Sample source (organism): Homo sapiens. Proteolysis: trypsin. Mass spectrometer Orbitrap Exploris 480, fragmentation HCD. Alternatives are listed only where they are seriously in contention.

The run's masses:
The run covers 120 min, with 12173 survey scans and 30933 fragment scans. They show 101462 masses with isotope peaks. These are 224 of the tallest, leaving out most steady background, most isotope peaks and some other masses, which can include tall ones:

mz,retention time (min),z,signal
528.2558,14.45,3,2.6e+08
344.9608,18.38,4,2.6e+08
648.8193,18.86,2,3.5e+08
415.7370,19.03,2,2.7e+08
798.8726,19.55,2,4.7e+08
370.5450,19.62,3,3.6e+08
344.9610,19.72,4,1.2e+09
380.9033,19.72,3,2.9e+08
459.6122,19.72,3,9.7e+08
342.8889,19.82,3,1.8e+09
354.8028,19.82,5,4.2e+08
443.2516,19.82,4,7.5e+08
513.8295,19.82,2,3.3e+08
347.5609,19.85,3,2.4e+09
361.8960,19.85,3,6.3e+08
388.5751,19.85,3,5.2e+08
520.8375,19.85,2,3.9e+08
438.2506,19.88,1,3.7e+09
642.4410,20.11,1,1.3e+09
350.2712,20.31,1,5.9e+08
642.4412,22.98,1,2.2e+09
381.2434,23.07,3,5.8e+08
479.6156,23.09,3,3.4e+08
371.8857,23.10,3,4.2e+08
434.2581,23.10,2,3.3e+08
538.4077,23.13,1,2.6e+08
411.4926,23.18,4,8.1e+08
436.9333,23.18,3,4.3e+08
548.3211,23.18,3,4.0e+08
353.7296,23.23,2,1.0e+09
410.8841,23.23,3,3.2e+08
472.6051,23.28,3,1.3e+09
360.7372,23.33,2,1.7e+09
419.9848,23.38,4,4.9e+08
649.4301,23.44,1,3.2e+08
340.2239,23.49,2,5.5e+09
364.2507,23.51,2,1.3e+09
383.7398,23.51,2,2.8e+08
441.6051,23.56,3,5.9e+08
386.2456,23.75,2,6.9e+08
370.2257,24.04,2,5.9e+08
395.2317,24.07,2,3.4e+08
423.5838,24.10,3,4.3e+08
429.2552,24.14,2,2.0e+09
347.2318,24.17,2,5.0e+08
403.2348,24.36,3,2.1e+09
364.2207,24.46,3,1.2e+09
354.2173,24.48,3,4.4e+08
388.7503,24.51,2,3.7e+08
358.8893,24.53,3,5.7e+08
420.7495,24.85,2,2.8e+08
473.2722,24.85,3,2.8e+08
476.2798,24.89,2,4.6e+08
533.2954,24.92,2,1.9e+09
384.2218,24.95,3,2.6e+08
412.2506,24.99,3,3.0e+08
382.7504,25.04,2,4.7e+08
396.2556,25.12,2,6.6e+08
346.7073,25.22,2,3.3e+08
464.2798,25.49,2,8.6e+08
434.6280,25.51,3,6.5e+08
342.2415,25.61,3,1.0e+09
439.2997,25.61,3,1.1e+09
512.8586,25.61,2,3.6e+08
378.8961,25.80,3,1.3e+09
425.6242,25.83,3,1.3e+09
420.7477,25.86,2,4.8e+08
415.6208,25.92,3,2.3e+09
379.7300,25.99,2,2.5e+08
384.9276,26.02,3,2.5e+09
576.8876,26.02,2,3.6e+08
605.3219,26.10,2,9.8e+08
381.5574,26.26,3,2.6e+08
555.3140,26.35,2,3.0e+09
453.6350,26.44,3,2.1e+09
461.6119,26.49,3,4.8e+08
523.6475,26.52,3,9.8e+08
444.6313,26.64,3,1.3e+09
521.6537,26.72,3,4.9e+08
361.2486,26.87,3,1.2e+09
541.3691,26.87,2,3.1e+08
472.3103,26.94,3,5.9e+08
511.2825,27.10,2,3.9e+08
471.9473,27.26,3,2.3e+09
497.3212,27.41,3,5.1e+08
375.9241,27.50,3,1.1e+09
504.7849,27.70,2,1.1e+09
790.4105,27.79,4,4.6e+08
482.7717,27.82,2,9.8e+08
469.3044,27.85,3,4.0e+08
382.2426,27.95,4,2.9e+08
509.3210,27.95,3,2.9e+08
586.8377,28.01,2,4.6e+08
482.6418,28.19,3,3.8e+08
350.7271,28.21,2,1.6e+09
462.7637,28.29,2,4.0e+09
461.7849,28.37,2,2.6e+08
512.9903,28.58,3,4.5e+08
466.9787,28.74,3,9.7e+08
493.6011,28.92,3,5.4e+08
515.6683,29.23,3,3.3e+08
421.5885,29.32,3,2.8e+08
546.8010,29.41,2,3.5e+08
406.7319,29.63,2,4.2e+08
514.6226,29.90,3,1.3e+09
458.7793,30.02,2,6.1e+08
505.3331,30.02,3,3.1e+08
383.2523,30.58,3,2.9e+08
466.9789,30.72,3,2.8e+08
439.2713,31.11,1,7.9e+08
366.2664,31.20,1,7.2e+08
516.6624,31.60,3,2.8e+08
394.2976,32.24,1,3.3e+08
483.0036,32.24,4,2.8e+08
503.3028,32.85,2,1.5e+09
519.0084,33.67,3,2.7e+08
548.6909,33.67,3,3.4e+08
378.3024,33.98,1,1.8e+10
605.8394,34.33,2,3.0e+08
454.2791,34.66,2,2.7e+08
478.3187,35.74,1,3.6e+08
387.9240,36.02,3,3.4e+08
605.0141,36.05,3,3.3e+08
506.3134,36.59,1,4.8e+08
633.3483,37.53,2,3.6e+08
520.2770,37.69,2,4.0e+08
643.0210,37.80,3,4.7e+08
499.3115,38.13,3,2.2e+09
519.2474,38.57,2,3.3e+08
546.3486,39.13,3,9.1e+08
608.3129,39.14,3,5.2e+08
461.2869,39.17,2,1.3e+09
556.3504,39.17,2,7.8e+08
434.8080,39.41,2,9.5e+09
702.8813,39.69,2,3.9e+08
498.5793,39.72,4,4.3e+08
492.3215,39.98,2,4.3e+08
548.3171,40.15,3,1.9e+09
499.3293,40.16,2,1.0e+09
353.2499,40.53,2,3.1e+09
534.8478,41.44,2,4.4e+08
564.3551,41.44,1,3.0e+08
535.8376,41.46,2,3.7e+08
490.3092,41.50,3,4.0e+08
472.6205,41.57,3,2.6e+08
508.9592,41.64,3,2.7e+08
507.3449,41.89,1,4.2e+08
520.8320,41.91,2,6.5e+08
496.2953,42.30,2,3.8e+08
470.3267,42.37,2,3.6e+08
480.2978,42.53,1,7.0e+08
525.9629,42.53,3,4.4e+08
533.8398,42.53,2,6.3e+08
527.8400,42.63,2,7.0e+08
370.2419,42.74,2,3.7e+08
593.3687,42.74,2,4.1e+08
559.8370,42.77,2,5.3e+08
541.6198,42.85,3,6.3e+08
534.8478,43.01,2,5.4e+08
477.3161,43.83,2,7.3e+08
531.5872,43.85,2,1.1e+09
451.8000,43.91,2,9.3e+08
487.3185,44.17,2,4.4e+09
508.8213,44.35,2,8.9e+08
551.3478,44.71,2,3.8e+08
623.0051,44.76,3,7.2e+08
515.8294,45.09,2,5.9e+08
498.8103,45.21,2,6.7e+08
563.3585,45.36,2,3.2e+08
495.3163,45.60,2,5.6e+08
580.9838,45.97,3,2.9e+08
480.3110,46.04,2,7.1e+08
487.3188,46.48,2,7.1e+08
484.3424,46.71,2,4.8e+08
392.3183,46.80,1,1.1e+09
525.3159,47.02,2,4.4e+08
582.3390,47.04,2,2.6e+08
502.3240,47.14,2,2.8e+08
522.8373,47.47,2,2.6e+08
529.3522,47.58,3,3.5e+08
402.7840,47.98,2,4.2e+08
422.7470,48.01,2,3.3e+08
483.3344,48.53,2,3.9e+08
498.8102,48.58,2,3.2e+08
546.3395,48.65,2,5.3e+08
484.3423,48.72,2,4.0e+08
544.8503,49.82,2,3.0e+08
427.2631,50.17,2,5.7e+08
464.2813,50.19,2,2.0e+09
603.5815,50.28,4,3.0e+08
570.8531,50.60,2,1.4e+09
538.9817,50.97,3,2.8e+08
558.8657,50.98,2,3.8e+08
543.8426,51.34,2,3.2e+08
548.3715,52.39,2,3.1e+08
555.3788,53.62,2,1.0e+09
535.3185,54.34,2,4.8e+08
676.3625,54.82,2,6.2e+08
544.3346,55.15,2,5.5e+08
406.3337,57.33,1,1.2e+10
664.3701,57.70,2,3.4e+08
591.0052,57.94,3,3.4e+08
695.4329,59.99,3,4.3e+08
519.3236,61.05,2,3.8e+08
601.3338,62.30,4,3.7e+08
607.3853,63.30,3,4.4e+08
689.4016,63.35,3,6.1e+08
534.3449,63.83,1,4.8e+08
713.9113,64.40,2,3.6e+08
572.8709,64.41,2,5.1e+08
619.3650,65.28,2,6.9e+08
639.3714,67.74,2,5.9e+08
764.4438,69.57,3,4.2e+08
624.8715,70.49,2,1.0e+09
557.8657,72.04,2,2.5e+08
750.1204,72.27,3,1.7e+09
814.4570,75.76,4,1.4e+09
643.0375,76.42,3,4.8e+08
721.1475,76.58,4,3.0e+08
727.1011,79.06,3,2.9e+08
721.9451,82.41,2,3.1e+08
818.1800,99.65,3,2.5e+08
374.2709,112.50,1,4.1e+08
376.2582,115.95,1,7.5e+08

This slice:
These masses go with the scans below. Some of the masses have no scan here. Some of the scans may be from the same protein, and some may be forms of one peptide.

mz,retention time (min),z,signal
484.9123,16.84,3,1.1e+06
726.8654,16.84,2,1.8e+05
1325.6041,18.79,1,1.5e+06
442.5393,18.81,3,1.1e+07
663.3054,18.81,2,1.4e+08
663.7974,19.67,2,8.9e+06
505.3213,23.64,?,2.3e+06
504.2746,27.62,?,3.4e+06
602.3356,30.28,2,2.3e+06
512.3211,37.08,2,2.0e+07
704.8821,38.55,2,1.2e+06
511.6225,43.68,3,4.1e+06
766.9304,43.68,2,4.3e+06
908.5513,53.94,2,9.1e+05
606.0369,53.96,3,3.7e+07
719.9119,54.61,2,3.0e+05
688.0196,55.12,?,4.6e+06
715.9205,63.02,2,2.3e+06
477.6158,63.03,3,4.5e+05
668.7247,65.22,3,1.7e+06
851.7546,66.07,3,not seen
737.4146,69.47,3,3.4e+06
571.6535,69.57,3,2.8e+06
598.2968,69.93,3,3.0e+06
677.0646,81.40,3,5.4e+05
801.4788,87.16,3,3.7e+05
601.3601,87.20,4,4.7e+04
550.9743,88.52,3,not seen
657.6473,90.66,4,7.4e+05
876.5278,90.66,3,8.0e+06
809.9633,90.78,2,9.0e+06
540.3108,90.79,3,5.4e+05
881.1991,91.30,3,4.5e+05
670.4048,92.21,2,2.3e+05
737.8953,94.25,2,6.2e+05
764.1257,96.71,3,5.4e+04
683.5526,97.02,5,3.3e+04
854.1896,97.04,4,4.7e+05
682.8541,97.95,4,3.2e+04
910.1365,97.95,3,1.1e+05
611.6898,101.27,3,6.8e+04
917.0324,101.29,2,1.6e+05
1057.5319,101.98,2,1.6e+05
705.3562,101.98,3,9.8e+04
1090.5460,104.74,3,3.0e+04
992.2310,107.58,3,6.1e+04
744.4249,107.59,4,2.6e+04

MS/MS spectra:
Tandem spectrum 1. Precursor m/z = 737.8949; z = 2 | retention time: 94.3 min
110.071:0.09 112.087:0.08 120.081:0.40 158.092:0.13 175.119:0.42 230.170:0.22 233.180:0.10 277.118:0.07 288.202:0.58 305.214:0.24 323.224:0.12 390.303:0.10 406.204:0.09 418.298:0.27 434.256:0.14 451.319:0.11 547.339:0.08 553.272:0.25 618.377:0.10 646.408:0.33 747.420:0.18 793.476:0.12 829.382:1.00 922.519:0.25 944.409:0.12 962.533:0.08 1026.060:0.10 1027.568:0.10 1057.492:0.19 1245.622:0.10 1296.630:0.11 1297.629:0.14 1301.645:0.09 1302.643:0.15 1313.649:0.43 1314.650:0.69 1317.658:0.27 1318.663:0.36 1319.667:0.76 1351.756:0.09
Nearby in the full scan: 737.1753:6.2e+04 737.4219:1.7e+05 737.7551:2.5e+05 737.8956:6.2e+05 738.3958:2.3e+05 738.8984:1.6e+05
What each peak is: imm R-NH3 at 112.087; imm F at 120.081; y1-NH3 at 158.092; y1 at 175.119; cleaved tag at 305.214; a1 at 390.303; y4 at 406.204; b1 at 418.298; y5 at 553.272; b3 at 646.408; b4 at 793.476; y7 at 829.382; b5 at 922.519; y8 at 944.409; y9 at 1057.492
First choice: (+304.21)-LLDFEFSSGR, high
Protein: GDH/6PGL endoplasmic bifunctional protein (H6PD, O95479)

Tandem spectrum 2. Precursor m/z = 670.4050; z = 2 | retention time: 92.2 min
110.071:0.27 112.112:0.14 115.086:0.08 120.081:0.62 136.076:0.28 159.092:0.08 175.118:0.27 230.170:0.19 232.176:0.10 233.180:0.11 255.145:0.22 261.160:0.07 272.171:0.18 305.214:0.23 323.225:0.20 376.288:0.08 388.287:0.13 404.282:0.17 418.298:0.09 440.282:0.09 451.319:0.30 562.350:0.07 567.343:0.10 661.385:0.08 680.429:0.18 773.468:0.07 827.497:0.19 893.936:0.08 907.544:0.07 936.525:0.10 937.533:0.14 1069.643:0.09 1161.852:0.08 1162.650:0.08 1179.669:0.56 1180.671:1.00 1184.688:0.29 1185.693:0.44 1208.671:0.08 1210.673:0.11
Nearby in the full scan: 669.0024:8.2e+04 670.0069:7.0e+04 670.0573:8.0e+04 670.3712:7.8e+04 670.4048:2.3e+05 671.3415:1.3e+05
What each peak is: imm F at 120.081; imm Y at 136.076; y1 at 175.118; y2-NH3 at 255.145; y2 at 272.171; cleaved tag at 305.214; a1 at 376.288; b1 at 404.282; b2 at 567.343; b3 at 680.429; y6 at 773.468; b4 at 827.497; y7 at 936.525
First choice: (+304.21)-VYLFLQPR, high
Protein: Integrin alpha-IIb (ITGA2B, P08514)

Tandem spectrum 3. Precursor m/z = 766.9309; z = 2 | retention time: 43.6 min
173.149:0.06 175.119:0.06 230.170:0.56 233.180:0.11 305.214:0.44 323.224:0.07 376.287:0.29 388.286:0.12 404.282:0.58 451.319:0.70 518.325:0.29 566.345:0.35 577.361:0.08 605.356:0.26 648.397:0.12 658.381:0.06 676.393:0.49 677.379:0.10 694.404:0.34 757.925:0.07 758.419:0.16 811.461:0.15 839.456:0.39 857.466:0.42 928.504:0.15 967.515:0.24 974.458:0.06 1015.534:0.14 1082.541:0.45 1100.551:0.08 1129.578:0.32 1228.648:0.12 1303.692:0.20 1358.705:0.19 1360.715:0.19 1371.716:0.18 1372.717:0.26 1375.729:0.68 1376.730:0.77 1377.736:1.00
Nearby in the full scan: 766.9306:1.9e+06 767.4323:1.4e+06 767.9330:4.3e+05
What each peak is: cleaved tag at 305.214; a1 at 376.287; b1 at 404.282; y1 at 451.319; b2 at 518.325; y2 at 566.345; a3 at 577.361; b3 at 605.356; a4 at 648.397; b4-H2O at 658.381; b4 at 676.393; y3-NH3 at 677.379; y3 at 694.404; parent-H2O++ at 757.925; parent-NH3++ at 758.419; a5 at 811.461; b5 at 839.456; y4 at 857.466; y5 at 928.504; b6 at 967.515; y6 at 1015.534; b7 at 1082.541; y7 at 1129.578
First choice: (+304.21)-VNSAYQDK(+304.21), high
Protein: Aggrecan core protein (ACAN, P16112)

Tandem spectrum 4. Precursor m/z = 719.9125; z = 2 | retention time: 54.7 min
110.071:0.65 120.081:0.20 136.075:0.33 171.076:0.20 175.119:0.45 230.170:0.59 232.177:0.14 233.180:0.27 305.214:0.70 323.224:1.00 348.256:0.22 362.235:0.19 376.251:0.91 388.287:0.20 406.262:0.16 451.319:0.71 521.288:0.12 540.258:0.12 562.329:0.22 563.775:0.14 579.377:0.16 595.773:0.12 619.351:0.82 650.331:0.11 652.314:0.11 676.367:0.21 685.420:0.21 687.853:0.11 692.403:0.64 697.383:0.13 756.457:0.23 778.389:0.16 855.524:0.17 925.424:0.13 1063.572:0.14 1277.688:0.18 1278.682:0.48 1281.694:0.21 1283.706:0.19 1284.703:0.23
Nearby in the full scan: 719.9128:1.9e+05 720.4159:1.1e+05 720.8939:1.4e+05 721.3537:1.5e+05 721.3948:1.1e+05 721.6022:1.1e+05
What each peak is: imm F at 120.081; imm Y at 136.075; cleaved tag at 305.214; a1 at 348.256; b1 at 376.251; y1 at 451.319; y2 at 579.377; b4 at 697.383; y6 at 1063.572
First choice: (+304.21)-AFSSYQK(+304.21), high
Protein: Afamin (AFM, P43652)

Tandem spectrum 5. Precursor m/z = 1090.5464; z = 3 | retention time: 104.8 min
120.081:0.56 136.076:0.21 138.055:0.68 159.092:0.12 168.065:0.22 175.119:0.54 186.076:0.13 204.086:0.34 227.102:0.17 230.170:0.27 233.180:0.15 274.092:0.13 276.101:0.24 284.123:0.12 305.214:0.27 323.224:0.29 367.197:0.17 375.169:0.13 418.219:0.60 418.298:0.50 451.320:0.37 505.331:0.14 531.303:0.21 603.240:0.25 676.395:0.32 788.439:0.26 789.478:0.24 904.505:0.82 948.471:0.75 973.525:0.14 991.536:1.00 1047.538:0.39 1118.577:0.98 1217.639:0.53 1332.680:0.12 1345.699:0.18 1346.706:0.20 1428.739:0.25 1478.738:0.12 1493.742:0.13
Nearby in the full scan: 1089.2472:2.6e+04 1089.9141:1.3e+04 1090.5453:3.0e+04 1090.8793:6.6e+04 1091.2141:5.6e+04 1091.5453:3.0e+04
What each peak is: imm F at 120.081; imm W at 159.092; y1 at 175.119; PE internal at 227.102; M(+15.99)Q internal at 276.101; PEG internal at 284.123; cleaved tag at 305.214; M(+15.99)QV internal at 375.169; y3 at 418.219; b1 at 418.298; b2 at 505.331; y4 at 531.303; PEGGFD internal at 603.240; b4 at 676.395; y7 at 788.439; b5 at 789.478; b6 at 904.505; y8 at 948.471; b7-H2O at 973.525; b7 at 991.536; y9 at 1047.538; y10 at 1118.577; b9 at 1217.639; y12 at 1345.699; y12 M+1 at 1346.706; y13-CH4SO at 1428.739; b12 at 1478.738
First choice: (+304.21)-ISGNLDSPEGGFDAIM(+15.99)QVAVC(+57.02)GSLIGWR, high
Protein: Integrin beta-1 (ITGB1, P05556)

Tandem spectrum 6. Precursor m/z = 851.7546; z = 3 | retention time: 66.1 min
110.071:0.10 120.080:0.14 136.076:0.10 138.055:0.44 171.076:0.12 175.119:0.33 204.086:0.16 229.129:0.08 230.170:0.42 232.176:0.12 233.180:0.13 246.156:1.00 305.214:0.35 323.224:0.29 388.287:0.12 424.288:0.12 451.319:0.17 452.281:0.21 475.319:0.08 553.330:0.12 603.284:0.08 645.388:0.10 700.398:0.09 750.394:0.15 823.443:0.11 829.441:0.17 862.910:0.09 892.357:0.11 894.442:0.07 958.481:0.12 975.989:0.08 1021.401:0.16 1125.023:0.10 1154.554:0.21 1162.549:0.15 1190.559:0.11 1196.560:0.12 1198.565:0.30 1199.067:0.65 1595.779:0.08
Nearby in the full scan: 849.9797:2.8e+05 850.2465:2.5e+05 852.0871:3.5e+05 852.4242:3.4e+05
What each peak is: imm F at 120.080; y1 at 175.119; y2-NH3 at 229.129; y2 at 246.156; cleaved tag at 305.214; a1 at 424.288; b1 at 452.281; b2 at 553.330; y5 at 603.284; b3 at 700.398; b4 at 829.441; y12++ at 862.910; y7 at 892.357; b5 at 958.481; b11++ at 975.989; y8 at 1021.401; b14++ at 1154.554; y11 at 1595.779
First choice: (+304.21)-FTFEEAAK(+304.21)EC(+57.02)ENQDAR, high
Protein: Versican core protein (VCAN, P13611)

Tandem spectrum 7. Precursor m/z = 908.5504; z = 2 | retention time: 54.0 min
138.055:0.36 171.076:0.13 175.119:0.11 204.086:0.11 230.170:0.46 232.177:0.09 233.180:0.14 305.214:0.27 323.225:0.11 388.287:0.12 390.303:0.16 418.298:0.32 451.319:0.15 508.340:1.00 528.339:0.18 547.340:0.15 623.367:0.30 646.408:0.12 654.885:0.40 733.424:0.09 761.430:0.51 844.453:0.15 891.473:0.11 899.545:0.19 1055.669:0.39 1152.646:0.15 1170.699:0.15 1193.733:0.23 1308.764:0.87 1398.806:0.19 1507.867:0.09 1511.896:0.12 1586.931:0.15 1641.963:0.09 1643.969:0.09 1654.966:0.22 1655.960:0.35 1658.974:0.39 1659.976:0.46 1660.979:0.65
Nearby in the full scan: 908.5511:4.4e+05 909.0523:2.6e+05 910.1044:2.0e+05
What each peak is: cleaved tag at 305.214; a1 at 390.303; b1 at 418.298; y1 at 451.319; y2 at 508.340; y4++ at 528.339; b2 at 547.340; y3 at 623.367; b3 at 646.408; b6++ at 654.885; b4 at 761.430; parent-H2O++ at 899.545; y4 at 1055.669; y5 at 1170.699; b5 at 1193.733; b6 at 1308.764; y7 at 1398.806
First choice: (+304.21)-IEVDK(+304.21)N(+0.98)GK(+304.21), high
Protein: Versican core protein (VCAN, P13611)

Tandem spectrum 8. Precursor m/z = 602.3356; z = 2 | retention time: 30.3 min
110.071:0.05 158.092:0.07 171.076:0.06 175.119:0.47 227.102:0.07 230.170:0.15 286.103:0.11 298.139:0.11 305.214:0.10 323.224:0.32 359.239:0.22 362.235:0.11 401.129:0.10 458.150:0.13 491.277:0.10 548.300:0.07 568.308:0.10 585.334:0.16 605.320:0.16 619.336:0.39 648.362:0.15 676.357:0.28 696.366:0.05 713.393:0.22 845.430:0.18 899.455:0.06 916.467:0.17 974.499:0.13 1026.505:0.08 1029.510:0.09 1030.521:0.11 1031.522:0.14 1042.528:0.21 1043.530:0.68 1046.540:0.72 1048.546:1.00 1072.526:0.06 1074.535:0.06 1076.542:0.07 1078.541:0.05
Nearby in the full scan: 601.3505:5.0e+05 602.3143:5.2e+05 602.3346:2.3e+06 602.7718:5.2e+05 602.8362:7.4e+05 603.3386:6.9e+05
What each peak is: y1-NH3 at 158.092; y1 at 175.119; PEA internal at 298.139; cleaved tag at 305.214; y3 at 359.239; b1 at 362.235; b2 at 491.277; y5-NH3 at 568.308; y5 at 585.334; b3 at 619.336; y6-NH3 at 696.366; y6 at 713.393; b5 at 845.430; b6 at 916.467
First choice: (+304.21)-GQ(+0.98)QPEAIR, high
Protein: EH domain-containing protein 2 (EHD2, Q9NZN4)

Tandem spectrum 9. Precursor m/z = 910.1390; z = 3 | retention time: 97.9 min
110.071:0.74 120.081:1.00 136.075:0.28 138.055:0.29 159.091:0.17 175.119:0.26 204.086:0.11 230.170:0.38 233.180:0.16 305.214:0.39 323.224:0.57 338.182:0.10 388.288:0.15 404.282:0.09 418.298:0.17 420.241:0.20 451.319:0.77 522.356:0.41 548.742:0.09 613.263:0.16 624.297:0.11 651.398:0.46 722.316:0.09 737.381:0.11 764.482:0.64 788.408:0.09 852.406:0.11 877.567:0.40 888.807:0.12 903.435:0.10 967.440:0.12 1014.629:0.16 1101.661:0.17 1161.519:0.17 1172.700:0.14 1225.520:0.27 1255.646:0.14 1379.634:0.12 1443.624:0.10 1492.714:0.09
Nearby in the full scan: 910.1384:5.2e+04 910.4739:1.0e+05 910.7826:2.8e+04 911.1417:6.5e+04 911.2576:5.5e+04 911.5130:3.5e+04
What each peak is: imm H at 110.071; imm F at 120.081; cleaved tag at 305.214; SHL internal at 338.182; b1 at 420.241; y1 at 451.319; y2 at 522.356; b3 at 624.297; y3 at 651.398; b4 at 737.381; y4 at 764.482; b5-CH4SO at 788.408; b5 at 852.406; y5 at 877.567; parent-CH4SO+++ at 888.807; b6-CH4SO at 903.435; b6 at 967.440; y6 at 1014.629; y7 at 1101.661; b8-CH4SO at 1161.519; y8 at 1172.700; b8 at 1225.520; b10-CH4SO at 1379.634; b10 at 1443.624; b11-CH4SO at 1492.714
First choice: (+304.21)-DGM(+15.99)LDDEEFALASHLIEAK(+304.21), high
Protein: EH domain-containing protein 2 (EHD2, Q9NZN4)

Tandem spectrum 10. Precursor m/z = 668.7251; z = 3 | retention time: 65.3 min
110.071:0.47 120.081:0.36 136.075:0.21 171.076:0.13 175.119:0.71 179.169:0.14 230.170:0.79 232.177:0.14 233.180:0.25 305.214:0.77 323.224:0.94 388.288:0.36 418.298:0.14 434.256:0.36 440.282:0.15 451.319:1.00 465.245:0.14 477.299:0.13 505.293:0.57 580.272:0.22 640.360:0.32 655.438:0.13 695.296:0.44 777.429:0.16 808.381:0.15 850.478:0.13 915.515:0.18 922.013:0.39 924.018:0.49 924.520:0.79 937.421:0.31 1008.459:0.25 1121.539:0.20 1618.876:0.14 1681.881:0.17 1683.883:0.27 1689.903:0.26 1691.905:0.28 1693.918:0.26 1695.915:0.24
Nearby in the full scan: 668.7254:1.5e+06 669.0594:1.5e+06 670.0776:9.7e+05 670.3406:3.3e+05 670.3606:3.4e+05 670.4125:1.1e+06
What each peak is: cleaved tag at 305.214; y1 at 451.319; b1 at 465.245; b2 at 580.272; y6++ at 655.438; b3 at 695.296; b8++ at 777.429; b4 at 808.381; b5 at 937.421; b6 at 1008.459; b7 at 1121.539
First choice: (+304.21)-C(+57.02)DDLEALK(+304.21)K(+304.21), high
Protein: Integrin beta-1 (ITGB1, P05556)

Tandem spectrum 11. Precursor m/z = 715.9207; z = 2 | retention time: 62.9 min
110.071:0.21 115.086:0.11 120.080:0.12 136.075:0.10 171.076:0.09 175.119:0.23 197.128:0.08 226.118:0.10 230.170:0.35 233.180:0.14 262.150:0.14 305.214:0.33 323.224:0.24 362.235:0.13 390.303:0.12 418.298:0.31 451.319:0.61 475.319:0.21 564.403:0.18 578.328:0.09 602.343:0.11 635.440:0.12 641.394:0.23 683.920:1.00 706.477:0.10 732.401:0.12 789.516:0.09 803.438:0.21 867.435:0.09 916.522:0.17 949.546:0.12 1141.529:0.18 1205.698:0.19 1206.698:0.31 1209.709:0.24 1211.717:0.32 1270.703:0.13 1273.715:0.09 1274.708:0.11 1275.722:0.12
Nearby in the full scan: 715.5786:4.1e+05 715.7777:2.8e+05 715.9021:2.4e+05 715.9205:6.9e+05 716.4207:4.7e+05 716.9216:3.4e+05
What each peak is: cleaved tag at 305.214; a1 at 390.303; b1 at 418.298; y1 at 451.319; y2 at 564.403; b2 at 578.328; y3 at 635.440; parent-CH4SO++ at 683.920; y4 at 706.477; b4-CH4SO at 732.401; y5-CH4SO at 789.516; b5-CH4SO at 803.438; b5 at 867.435; b6-CH4SO at 916.522; y6-CH4SO at 949.546
First choice: (+304.21)-LC(+57.02)M(+15.99)AALK(+304.21), high
Protein: Vitamin D-binding protein (GC, P02774)

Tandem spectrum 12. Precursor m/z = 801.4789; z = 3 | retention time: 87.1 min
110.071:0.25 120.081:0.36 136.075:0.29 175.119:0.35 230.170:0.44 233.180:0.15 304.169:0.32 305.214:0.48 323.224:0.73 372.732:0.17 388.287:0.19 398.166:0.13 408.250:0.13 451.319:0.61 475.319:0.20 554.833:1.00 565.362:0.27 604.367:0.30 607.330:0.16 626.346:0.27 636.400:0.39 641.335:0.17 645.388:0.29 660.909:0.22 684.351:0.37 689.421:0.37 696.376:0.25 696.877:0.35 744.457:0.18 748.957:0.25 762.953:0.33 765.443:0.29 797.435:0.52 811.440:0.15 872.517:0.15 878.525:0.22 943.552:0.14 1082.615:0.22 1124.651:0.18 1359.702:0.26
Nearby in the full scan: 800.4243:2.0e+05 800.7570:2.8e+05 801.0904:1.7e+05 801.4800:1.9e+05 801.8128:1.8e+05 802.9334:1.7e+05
What each peak is: imm F at 120.081; cleaved tag at 305.214; y1 at 451.319; b4++ at 554.833; y2 at 565.362; b5++ at 604.367; y3 at 636.400; b6++ at 660.909; b7++ at 689.421; b8++ at 762.953; y4 at 765.443; y5 at 878.525; y7 at 1082.615
First choice: (+304.21)-K(+304.21)QQDVLGFLEANK(+304.21), high
Protein: Adapter SH3BGRL (SH3BGRL, O75368)

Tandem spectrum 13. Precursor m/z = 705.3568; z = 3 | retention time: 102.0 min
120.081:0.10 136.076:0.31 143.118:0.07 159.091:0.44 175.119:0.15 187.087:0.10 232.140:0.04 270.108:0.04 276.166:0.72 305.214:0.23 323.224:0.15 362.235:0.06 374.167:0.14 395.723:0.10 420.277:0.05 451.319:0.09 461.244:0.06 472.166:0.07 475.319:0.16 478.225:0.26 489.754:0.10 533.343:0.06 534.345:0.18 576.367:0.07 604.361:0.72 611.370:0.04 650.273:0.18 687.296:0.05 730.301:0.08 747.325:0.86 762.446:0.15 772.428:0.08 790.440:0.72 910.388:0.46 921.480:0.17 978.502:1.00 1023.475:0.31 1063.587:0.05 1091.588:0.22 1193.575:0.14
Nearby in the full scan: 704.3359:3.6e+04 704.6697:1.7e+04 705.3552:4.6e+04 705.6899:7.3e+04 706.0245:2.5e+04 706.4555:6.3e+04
What each peak is: imm Y at 136.076; imm W at 159.091; y1 at 175.119; PGD internal at 270.108; y2 at 276.166; cleaved tag at 305.214; b1 at 362.235; y7++ at 374.167; PGDSD internal at 472.166; b2 at 475.319; y4 at 478.225; a3 at 576.367; b3 at 604.361; y6 at 650.273; y7-NH3 at 730.301; y7 at 747.325; a4 at 762.446; b4-H2O at 772.428; b4 at 790.440; y8 at 910.388; b5 at 921.480; b6 at 978.502; y9 at 1023.475; a7 at 1063.587; b7 at 1091.588; y11 at 1193.575
First choice: (+304.21)-GLEWMGIIYPGDSDTR, high
Protein: Immunoglobulin heavy variable 5-51 (IGHV5-51, A0A0C4DH38)

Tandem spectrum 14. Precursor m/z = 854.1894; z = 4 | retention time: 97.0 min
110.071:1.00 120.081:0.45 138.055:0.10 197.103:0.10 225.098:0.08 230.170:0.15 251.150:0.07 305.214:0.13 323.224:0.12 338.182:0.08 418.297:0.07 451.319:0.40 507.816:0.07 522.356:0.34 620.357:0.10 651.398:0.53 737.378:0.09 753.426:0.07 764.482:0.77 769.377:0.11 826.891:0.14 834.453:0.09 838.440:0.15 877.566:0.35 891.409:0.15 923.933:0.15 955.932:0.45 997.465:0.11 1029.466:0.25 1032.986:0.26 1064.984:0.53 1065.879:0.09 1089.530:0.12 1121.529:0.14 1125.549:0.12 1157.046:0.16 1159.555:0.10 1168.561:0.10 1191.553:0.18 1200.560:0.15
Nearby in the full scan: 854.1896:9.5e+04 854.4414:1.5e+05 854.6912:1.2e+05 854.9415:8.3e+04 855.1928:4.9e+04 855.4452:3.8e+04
Compared with scan 9, the neutral mass is about 685.33 Da heavier. Recurring here: scan 9's y1, y2, y3, y4 and y5.
What each peak is: imm H at 110.071; imm F at 120.081; SH-CO internal at 197.103; SH internal at 225.098; HL internal at 251.150; cleaved tag at 305.214; SHL internal at 338.182; b1 at 418.297; y1 at 451.319; y6++ at 507.816; y2 at 522.356; b3 at 620.357; y3 at 651.398; y4 at 764.482; b11++ at 769.377; b12++ at 826.891; b5 at 834.453; y5 at 877.566; b13++ at 891.409; b14++ at 955.932; b15++ at 1029.466; b16++ at 1064.984; b17++ at 1121.529; b18++ at 1157.046; b19-H2O++ at 1191.553; b19++ at 1200.560
First choice: (+304.21)-LSDVDRDGM(+15.99)LDDEEFALASHLIEAK(+304.21), high
Protein: EH domain-containing protein 2 (EHD2, Q9NZN4)

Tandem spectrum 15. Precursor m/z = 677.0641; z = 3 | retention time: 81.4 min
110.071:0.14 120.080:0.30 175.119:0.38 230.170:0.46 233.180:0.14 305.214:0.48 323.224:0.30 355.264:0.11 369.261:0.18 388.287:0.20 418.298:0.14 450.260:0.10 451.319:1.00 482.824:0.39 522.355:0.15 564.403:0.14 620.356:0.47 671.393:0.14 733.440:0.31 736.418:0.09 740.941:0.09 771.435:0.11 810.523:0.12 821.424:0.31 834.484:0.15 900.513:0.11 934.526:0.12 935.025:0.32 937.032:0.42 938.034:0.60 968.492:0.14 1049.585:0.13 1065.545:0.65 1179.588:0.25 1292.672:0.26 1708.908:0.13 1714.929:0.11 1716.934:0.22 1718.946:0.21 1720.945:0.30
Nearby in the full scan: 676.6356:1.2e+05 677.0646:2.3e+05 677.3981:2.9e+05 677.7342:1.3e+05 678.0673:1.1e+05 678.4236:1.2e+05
What each peak is: imm F at 120.080; y1 at 175.119; cleaved tag at 305.214; b1++ at 369.261; b3++ at 482.824; parent-NH3+++ at 671.393; b8++ at 740.941; y7 at 821.424; y8 at 968.492; y9 at 1065.545; y10 at 1179.588; y11 at 1292.672
First choice: (+304.21)-K(+304.21)LNPFGNTFLNR, high
Protein: EH domain-containing protein 2 (EHD2, Q9NZN4)

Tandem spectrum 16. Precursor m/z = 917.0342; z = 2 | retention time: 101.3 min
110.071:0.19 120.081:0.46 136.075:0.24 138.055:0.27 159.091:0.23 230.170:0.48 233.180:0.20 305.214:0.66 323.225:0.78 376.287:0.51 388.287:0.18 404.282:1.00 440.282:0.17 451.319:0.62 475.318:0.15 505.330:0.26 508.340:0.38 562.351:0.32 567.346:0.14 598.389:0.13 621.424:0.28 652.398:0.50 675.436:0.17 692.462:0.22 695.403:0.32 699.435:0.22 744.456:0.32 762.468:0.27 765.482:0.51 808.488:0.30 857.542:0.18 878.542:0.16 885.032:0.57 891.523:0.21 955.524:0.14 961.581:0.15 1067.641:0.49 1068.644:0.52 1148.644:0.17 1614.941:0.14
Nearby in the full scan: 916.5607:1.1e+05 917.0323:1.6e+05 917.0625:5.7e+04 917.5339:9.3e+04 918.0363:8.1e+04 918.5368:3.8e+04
What each peak is: imm Y at 136.075; imm W at 159.091; cleaved tag at 305.214; a1 at 376.287; b1 at 404.282; y1 at 451.319; y2 at 508.340; b2 at 567.346; y3 at 621.424; y4-NH3 at 675.436; y4 at 692.462; b4 at 695.403; b5 at 808.488; y5 at 878.542; parent-CH4SO++ at 885.032; b6-CH4SO at 891.523; b6 at 955.524; y6-CH4SO at 961.581; b8-CH4SO at 1148.644
First choice: (+304.21)-VYGALM(+15.99)WALGK(+304.21), high
Protein: EH domain-containing protein 2 (EHD2, Q9NZN4)
Probably mixed in: (+304.21)-VTFLPTGITFK(+304.21)/2 at m/z 916.56, with b2 at 505.330; y2 at 598.389; b3 at 652.398; y3 at 699.435; b4 at 765.482; y7 at 1067.641

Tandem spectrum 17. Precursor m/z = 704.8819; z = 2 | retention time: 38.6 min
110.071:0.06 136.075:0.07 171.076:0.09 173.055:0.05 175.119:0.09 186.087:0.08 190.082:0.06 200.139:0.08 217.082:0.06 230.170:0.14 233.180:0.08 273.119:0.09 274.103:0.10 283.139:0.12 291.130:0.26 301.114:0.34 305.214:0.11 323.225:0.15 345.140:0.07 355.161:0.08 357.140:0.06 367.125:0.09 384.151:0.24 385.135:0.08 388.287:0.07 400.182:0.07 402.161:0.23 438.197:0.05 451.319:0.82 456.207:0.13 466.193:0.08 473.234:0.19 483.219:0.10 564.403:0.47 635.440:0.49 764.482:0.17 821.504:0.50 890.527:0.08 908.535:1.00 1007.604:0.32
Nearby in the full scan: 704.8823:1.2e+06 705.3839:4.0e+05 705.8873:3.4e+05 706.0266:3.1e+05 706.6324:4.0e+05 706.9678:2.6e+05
What each peak is: DG internal at 173.055; GQ internal at 186.087; b2 at 217.082; b3 at 274.103; DGQ internal at 301.114; cleaved tag at 305.214; SGEA internal at 345.140; b4-H2O at 384.151; b4-NH3 at 385.135; DGQV internal at 400.182; b4 at 402.161; y1 at 451.319; b5-H2O at 483.219; y2 at 564.403; y3 at 635.440; y4 at 764.482; y5 at 821.504; y6-H2O at 890.527; y6 at 908.535; y7 at 1007.604
First choice: TDGQVSGEAIK(+304.21), high
Protein: Versican core protein (VCAN, P13611)

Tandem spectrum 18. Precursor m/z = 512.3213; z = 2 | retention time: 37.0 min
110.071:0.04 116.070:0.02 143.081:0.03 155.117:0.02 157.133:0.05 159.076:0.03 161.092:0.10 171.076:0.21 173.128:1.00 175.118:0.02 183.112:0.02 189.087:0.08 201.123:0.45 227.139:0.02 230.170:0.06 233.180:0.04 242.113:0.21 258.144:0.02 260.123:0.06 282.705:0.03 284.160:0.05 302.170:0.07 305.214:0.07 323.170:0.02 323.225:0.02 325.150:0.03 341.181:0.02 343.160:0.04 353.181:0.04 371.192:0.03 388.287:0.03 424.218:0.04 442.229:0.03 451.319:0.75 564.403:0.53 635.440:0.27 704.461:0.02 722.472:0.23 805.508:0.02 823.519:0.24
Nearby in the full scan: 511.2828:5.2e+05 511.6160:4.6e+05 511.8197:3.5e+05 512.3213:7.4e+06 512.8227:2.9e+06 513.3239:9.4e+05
What each peak is: SA internal at 159.076; TS-CO internal at 161.092; TS-H2O internal at 171.076; a2 at 173.128; b2-H2O at 183.112; TS internal at 189.087; b2 at 201.123; TSA-H2O internal at 242.113; TSA internal at 260.123; b3-H2O at 284.160; b3 at 302.170; cleaved tag at 305.214; b4-H2O at 371.192; b5-H2O at 442.229; y1 at 451.319; y2 at 564.403; y3 at 635.440; y4-H2O at 704.461; y4 at 722.472; y5-H2O at 805.508; y5 at 823.519
First choice: TVTSALK(+304.21), high
Protein: EH domain-containing protein 2 (EHD2, Q9NZN4)

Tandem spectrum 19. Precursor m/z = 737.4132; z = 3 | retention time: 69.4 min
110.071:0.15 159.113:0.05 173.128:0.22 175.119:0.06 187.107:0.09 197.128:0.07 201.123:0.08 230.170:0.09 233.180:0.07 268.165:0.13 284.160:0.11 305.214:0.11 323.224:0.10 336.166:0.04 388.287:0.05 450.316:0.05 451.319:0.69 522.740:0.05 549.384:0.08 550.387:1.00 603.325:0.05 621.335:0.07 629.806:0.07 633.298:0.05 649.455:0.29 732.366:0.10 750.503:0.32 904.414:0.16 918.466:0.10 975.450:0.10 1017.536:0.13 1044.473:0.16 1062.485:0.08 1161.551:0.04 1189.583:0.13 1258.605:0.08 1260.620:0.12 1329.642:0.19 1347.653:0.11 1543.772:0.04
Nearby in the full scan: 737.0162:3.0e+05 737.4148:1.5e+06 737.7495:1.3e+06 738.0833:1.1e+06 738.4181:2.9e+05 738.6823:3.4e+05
What each peak is: imm H at 110.071; a2 at 159.113; SL-CO internal at 173.128; b2 at 187.107; VP internal at 197.128; SL internal at 201.123; b3-H2O at 268.165; SVP internal at 284.160; cleaved tag at 305.214; PTH internal at 336.166; y1 at 451.319; y2 at 550.387; b6-H2O at 603.325; b6 at 621.335; PTHPEA internal at 633.298; y3 at 649.455; y4 at 750.503; b9 at 918.466; b10 at 1017.536; b12 at 1189.583; b13 at 1260.620; b14-H2O at 1329.642; b14 at 1347.653; b16-H2O at 1543.772
First choice: VSVPTHPEAVGDASLTVVK(+304.21), high
Protein: Versican core protein (VCAN, P13611)

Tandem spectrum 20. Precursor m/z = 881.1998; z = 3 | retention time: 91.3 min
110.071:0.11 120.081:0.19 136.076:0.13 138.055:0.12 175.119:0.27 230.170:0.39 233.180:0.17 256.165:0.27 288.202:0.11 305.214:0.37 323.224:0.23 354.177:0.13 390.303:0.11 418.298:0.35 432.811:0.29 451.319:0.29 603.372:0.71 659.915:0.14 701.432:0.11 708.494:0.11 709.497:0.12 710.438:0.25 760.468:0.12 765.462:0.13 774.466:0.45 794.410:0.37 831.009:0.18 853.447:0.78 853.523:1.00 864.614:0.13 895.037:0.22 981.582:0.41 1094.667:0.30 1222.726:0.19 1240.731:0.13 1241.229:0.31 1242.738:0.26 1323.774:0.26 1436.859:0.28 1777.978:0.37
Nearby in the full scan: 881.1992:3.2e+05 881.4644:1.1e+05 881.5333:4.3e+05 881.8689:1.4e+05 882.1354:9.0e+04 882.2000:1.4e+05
What each peak is: nothing assigned
First choice: unknown

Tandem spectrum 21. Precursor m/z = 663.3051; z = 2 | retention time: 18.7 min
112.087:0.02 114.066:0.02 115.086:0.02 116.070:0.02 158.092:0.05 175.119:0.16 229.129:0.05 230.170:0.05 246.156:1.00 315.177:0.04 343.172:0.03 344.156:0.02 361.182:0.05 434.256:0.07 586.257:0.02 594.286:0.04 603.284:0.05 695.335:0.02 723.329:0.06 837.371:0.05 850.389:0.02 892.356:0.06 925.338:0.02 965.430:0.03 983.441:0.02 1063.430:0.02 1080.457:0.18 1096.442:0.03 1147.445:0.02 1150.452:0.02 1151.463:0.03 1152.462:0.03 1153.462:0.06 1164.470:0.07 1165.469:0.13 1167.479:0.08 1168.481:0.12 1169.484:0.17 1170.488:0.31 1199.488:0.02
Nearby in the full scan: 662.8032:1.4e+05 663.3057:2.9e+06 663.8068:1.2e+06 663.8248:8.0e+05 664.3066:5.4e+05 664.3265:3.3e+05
Relative to scan 6, this peptide measures about 1227.65 Da lighter. Shared peaks include that scan's y1, y2, y5 and y7.
What each peak is: imm R-NH3 at 112.087; y1-NH3 at 158.092; y1 at 175.119; y2-NH3 at 229.129; y2 at 246.156; y3-H2O at 343.172; y3-NH3 at 344.156; y3 at 361.182; b1 at 434.256; y5-NH3 at 586.257; b2 at 594.286; y5 at 603.284; a3 at 695.335; b3 at 723.329; b4 at 837.371; y7 at 892.356; b5 at 965.430; b6-NH3 at 1063.430; b6 at 1080.457
First choice: (+304.21)-EC(+57.02)ENQDAR, high
Protein: Versican core protein (VCAN, P13611)

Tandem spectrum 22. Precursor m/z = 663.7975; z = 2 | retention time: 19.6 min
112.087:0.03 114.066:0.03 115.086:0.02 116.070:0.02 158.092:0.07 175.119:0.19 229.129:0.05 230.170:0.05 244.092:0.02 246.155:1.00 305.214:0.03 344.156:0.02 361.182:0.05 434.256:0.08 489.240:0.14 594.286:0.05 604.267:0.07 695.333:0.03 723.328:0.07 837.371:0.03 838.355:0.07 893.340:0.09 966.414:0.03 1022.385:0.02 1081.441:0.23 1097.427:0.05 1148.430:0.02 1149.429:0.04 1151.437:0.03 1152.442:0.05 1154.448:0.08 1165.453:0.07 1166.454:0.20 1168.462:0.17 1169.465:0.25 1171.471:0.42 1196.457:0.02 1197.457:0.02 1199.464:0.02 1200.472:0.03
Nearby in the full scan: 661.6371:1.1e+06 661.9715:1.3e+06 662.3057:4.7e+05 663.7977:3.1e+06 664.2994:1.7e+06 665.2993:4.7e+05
Compared with scan 21, the neutral mass is about 0.98 Da heavier. Recurring here: that scan's b1, b2, b3, y1, y2 and y3. Moved by the same mass: that scan's b4 to 838.355, b5 to 966.414, b6 to 1081.441, y5 to 604.267, y7 to 893.340.
What each peak is: imm R-NH3 at 112.087; y1-NH3 at 158.092; y1 at 175.119; y2-NH3 at 229.129; N(+0.98)Q internal at 244.092; y2 at 246.155; cleaved tag at 305.214; y3-NH3 at 344.156; y3 at 361.182; b1 at 434.256; y4 at 489.240; b2 at 594.286; y5 at 604.267; a3 at 695.333; b3 at 723.328; b4 at 838.355; y7 at 893.340; b5 at 966.414; b6 at 1081.441
First choice: (+304.21)-EC(+57.02)EN(+0.98)QDAR, fairly high
Protein: Versican core protein (VCAN, P13611)

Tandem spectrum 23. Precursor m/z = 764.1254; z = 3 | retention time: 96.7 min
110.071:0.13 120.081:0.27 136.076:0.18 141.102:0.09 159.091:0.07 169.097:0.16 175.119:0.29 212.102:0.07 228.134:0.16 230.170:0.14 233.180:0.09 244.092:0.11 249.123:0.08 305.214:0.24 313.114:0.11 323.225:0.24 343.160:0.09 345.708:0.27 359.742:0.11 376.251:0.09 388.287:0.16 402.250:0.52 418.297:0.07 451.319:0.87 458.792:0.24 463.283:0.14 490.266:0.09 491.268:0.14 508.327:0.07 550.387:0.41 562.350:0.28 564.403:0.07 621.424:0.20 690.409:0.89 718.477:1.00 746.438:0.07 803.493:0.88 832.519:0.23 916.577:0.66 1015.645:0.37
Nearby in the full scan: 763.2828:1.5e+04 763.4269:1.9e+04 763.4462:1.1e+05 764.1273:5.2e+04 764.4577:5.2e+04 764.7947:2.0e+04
What each peak is: PA-CO internal at 141.102; PA internal at 169.097; NP internal at 212.102; VQ internal at 228.134; QD internal at 244.092; cleaved tag at 305.214; VQD internal at 343.160; y4++ at 359.742; b1 at 376.251; y1 at 451.319; b2 at 463.283; y2 at 550.387; b3 at 562.350; y3 at 621.424; b4 at 690.409; y4 at 718.477; b5 at 803.493; y5 at 832.519; b6 at 916.577; b7 at 1015.645
First choice: (+304.21)-ASVQLLVQDSLNPAVK(+304.21), high
Protein: Integrin alpha-IIb (ITGA2B, P08514)

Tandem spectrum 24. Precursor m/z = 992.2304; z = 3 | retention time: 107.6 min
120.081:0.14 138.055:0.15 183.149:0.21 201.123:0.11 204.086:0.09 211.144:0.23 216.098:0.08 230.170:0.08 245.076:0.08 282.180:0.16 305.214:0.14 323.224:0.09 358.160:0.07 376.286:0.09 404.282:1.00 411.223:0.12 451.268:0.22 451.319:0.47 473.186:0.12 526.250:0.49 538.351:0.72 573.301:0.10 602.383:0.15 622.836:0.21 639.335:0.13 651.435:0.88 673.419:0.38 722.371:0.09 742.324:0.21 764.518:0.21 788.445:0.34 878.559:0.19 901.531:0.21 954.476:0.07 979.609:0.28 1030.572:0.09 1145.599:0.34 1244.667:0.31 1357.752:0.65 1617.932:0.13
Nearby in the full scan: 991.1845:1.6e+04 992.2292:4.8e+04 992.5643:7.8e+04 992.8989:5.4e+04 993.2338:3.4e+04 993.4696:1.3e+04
What each peak is: LP-CO internal at 183.149; LS internal at 201.123; LP internal at 211.144; TN internal at 216.098; ED internal at 245.076; PLA internal at 282.180; cleaved tag at 305.214; DLE internal at 358.160; a1 at 376.286; b1 at 404.282; PLAE internal at 411.223; y1 at 451.319; DLED internal at 473.186; PLAED internal at 526.250; y2 at 538.351; b3 at 602.383; PLAEDI internal at 639.335; y3 at 651.435; b4 at 673.419; y4 at 764.518; b5 at 788.445; y5 at 878.559; b6 at 901.531; y6 at 979.609; b7 at 1030.572; b8 at 1145.599; b9 at 1244.667; b10 at 1357.752; y12 at 1617.932
First choice: (+304.21)-VPTADLEDVLPLAEDITNILSK(+304.21), high
Protein: Vitamin D-binding protein (GC, P02774)

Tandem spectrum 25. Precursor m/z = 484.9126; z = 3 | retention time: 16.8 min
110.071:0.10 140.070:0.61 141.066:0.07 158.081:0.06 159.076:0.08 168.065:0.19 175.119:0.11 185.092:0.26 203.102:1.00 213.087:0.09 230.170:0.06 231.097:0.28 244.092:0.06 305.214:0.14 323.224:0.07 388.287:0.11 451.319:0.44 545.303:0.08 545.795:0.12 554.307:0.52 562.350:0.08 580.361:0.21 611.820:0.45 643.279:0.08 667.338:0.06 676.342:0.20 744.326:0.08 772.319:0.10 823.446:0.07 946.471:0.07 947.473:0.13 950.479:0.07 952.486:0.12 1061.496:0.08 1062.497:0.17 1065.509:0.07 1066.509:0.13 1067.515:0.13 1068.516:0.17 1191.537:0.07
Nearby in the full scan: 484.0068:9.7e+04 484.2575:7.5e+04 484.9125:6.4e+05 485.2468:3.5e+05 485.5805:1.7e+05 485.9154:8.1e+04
What each peak is: a2 at 203.102; b2-H2O at 213.087; b2 at 231.097; DQ internal at 244.092; cleaved tag at 305.214; y1 at 451.319; y6-H2O++ at 545.303; y6-NH3++ at 545.795; y6++ at 554.307; y2-H2O at 562.350; y2 at 580.361; y7++ at 611.820; y8-H2O++ at 667.338; y8++ at 676.342; b6 at 744.326; y4 at 823.446
First choice: TEDQRNEEK(+304.21), high
Protein: Guanine nucleotide-binding protein G(s) subunit alpha isoforms short (GNAS, P63092)

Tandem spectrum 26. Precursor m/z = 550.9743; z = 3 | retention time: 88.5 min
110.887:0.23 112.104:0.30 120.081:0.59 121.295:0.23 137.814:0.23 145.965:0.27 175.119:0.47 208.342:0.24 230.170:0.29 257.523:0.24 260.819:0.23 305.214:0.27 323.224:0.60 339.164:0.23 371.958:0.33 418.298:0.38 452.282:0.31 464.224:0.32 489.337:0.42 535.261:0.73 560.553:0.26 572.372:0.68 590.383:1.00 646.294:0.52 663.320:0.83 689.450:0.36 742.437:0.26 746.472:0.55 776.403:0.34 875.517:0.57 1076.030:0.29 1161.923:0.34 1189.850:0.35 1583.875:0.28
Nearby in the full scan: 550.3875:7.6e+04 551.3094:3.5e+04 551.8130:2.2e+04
What each peak is: y1 at 175.119; cleaved tag at 305.214; b1 at 418.298; y3 at 464.224; b2 at 489.337; y4 at 535.261; b3-H2O at 572.372; b3 at 590.383; y5-NH3 at 646.294; y5 at 663.320; b4 at 689.450; b5 at 746.472; y6 at 776.403; b6 at 875.517
First choice: (+304.21)-LATVGELQAAW(+31.99)R, fairly high
Protein: Versican core protein (VCAN, P13611)

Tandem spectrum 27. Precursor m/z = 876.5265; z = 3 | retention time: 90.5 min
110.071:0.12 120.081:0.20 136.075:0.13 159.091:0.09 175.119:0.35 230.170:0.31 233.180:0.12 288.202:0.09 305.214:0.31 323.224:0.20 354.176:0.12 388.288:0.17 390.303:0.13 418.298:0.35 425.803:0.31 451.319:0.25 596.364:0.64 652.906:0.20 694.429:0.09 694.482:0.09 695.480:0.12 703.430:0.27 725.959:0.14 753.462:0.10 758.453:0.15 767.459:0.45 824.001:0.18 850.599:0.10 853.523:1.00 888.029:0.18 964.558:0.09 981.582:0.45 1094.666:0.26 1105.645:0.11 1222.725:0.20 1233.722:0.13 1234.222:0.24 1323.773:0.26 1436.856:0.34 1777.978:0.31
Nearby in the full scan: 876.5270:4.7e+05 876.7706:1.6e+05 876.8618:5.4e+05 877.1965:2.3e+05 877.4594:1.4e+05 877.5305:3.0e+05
What each peak is: y1 at 175.119; y2 at 288.202; cleaved tag at 305.214; QPQ internal at 354.176; a1 at 390.303; b1 at 418.298; b2++ at 425.803; b5++ at 596.364; b6++ at 652.906; b7-H2O++ at 694.429; b7++ at 703.430; b8-H2O++ at 758.453; b8++ at 767.459; b9++ at 824.001; b2 at 850.599; y7 at 853.523; b10++ at 888.029; y8-NH3 at 964.558; y8 at 981.582; y9 at 1094.666; y16++ at 1105.645; y10 at 1222.725; y11 at 1323.773; y12 at 1436.856; y15 at 1777.978
First choice: (+304.21)-LK(+304.21)PEDITQIQPQQLVLR, high
Protein: Integrin beta-1 (ITGB1, P05556)

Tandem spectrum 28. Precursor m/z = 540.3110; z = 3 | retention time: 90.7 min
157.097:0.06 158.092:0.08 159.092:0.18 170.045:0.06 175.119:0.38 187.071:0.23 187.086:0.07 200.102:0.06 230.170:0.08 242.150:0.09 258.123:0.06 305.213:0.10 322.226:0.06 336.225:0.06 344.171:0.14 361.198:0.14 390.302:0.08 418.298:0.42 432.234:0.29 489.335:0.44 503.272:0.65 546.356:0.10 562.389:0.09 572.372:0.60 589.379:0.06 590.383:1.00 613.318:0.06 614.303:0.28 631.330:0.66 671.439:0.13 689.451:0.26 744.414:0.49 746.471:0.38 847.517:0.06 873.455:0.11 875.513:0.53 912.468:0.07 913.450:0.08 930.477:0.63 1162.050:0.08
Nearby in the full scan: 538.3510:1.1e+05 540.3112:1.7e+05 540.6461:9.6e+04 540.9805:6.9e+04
Against scan 26, the neutral mass is about 31.99 Da lighter. Shared peaks include that scan's b1, b2, b3, b4, b5, b6 and y1. Shifted by that mass: scan 26's y3 to 432.234, y4 to 503.272, y5 to 631.330, y6 to 744.414.
What each peak is: VG internal at 157.097; y1-NH3 at 158.092; imm W at 159.092; y1 at 175.119; GE internal at 187.071; QA internal at 200.102; LQ internal at 242.150; AW internal at 258.123; cleaved tag at 305.213; y2-NH3 at 344.171; y2 at 361.198; a1 at 390.302; b1 at 418.298; y3 at 432.234; b2 at 489.335; y4 at 503.272; a3 at 562.389; b3-H2O at 572.372; b3 at 590.383; y5-NH3 at 614.303; y5 at 631.330; b4-H2O at 671.439; b4 at 689.451; y6 at 744.414; b5 at 746.471; a6 at 847.517; y7 at 873.455; b6 at 875.513; y8-H2O at 912.468; y8-NH3 at 913.450; y8 at 930.477
First choice: (+304.21)-LATVGELQAAWR, high
Protein: Versican core protein (VCAN, P13611)

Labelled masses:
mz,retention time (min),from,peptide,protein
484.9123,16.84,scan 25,TEDQRNEEK(+304.21),GNAS
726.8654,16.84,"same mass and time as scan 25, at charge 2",TEDQRNEEK(+304.21),GNAS
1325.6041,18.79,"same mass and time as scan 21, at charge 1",(+304.21)-EC(+57.02)ENQDAR,VCAN
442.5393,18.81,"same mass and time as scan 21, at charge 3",(+304.21)-EC(+57.02)ENQDAR,VCAN
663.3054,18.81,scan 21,(+304.21)-EC(+57.02)ENQDAR,VCAN
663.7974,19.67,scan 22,(+304.21)-EC(+57.02)EN(+0.98)QDAR,VCAN
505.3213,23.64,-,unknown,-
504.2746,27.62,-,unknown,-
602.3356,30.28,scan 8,(+304.21)-GQ(+0.98)QPEAIR,EHD2
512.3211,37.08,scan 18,TVTSALK(+304.21),EHD2
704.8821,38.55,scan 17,TDGQVSGEAIK(+304.21),VCAN
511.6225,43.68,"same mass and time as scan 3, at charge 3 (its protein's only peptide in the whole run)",(+304.21)-VNSAYQDK(+304.21),ACAN (rests on one peptide)
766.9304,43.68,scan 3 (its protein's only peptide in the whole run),(+304.21)-VNSAYQDK(+304.21),ACAN (rests on one peptide)
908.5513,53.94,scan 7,(+304.21)-IEVDK(+304.21)N(+0.98)GK(+304.21),VCAN
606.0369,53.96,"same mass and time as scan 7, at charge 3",(+304.21)-IEVDK(+304.21)N(+0.98)GK(+304.21),VCAN
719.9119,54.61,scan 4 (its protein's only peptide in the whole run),(+304.21)-AFSSYQK(+304.21),AFM (rests on one peptide)
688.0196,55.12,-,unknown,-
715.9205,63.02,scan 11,(+304.21)-LC(+57.02)M(+15.99)AALK(+304.21),GC
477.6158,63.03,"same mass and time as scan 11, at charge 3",(+304.21)-LC(+57.02)M(+15.99)AALK(+304.21),GC
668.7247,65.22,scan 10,(+304.21)-C(+57.02)DDLEALK(+304.21)K(+304.21),ITGB1
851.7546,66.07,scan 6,(+304.21)-FTFEEAAK(+304.21)EC(+57.02)ENQDAR,VCAN
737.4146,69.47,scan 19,VSVPTHPEAVGDASLTVVK(+304.21),VCAN
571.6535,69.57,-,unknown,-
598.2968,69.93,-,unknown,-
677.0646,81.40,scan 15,(+304.21)-K(+304.21)LNPFGNTFLNR,EHD2
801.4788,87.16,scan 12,(+304.21)-K(+304.21)QQDVLGFLEANK(+304.21),SH3BGRL
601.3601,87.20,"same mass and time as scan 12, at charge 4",(+304.21)-K(+304.21)QQDVLGFLEANK(+304.21),SH3BGRL
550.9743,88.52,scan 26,(+304.21)-LATVGELQAAW(+31.99)R,VCAN
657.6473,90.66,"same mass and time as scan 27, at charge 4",(+304.21)-LK(+304.21)PEDITQIQPQQLVLR,ITGB1
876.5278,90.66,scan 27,(+304.21)-LK(+304.21)PEDITQIQPQQLVLR,ITGB1
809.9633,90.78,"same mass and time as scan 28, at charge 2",(+304.21)-LATVGELQAAWR,VCAN
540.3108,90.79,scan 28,(+304.21)-LATVGELQAAWR,VCAN
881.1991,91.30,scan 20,unknown,-
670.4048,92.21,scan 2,(+304.21)-VYLFLQPR,ITGA2B
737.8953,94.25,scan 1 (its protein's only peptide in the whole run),(+304.21)-LLDFEFSSGR,H6PD (rests on one peptide)
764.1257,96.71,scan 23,(+304.21)-ASVQLLVQDSLNPAVK(+304.21),ITGA2B
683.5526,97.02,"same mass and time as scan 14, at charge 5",(+304.21)-LSDVDRDGM(+15.99)LDDEEFALASHLIEAK(+304.21),EHD2
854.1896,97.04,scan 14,(+304.21)-LSDVDRDGM(+15.99)LDDEEFALASHLIEAK(+304.21),EHD2
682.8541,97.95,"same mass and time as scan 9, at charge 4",(+304.21)-DGM(+15.99)LDDEEFALASHLIEAK(+304.21),EHD2
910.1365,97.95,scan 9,(+304.21)-DGM(+15.99)LDDEEFALASHLIEAK(+304.21),EHD2
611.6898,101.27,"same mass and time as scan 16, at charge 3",(+304.21)-VYGALM(+15.99)WALGK(+304.21),EHD2
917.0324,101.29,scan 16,(+304.21)-VYGALM(+15.99)WALGK(+304.21),EHD2
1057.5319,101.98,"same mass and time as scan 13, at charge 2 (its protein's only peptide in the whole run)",(+304.21)-GLEWMGIIYPGDSDTR,IGHV5-51 (rests on one peptide)
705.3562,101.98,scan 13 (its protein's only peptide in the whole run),(+304.21)-GLEWMGIIYPGDSDTR,IGHV5-51 (rests on one peptide)
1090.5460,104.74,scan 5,(+304.21)-ISGNLDSPEGGFDAIM(+15.99)QVAVC(+57.02)GSLIGWR,ITGB1
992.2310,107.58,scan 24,(+304.21)-VPTADLEDVLPLAEDITNILSK(+304.21),GC
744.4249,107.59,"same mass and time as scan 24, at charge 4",(+304.21)-VPTADLEDVLPLAEDITNILSK(+304.21),GC

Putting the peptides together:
- Scans 2 and 23: 2 peptides of Integrin alpha-IIb (ITGA2B, P08514). These scans cover residues 359-366 and 487-502 of its 1039 residues.
- Scans 5, 10 and 27: 3 peptides of Integrin beta-1 (ITGB1, P05556). These scans cover residues 64-72, 106-122 and 241-268 of its 798 residues.
- Scans 6, 7, 17, 19, 21, 22, 26 and 28: 6 peptides of Versican core protein (VCAN, P13611). These scans cover residues 69-76, 101-119, 261-288 and 2936-2946 of its 3396 residues.
- Scans 8, 9, 14, 15, 16 and 18: 6 peptides of EH domain-containing protein 2 (EHD2, Q9NZN4). These scans cover residues 12-26, 124-135, 232-242 and 492-516 of its 543 residues.
- Scans 11 and 24: 2 peptides of Vitamin D-binding protein (GC, P02774). These scans cover residues 121-127 and 243-264 of its 474 residues.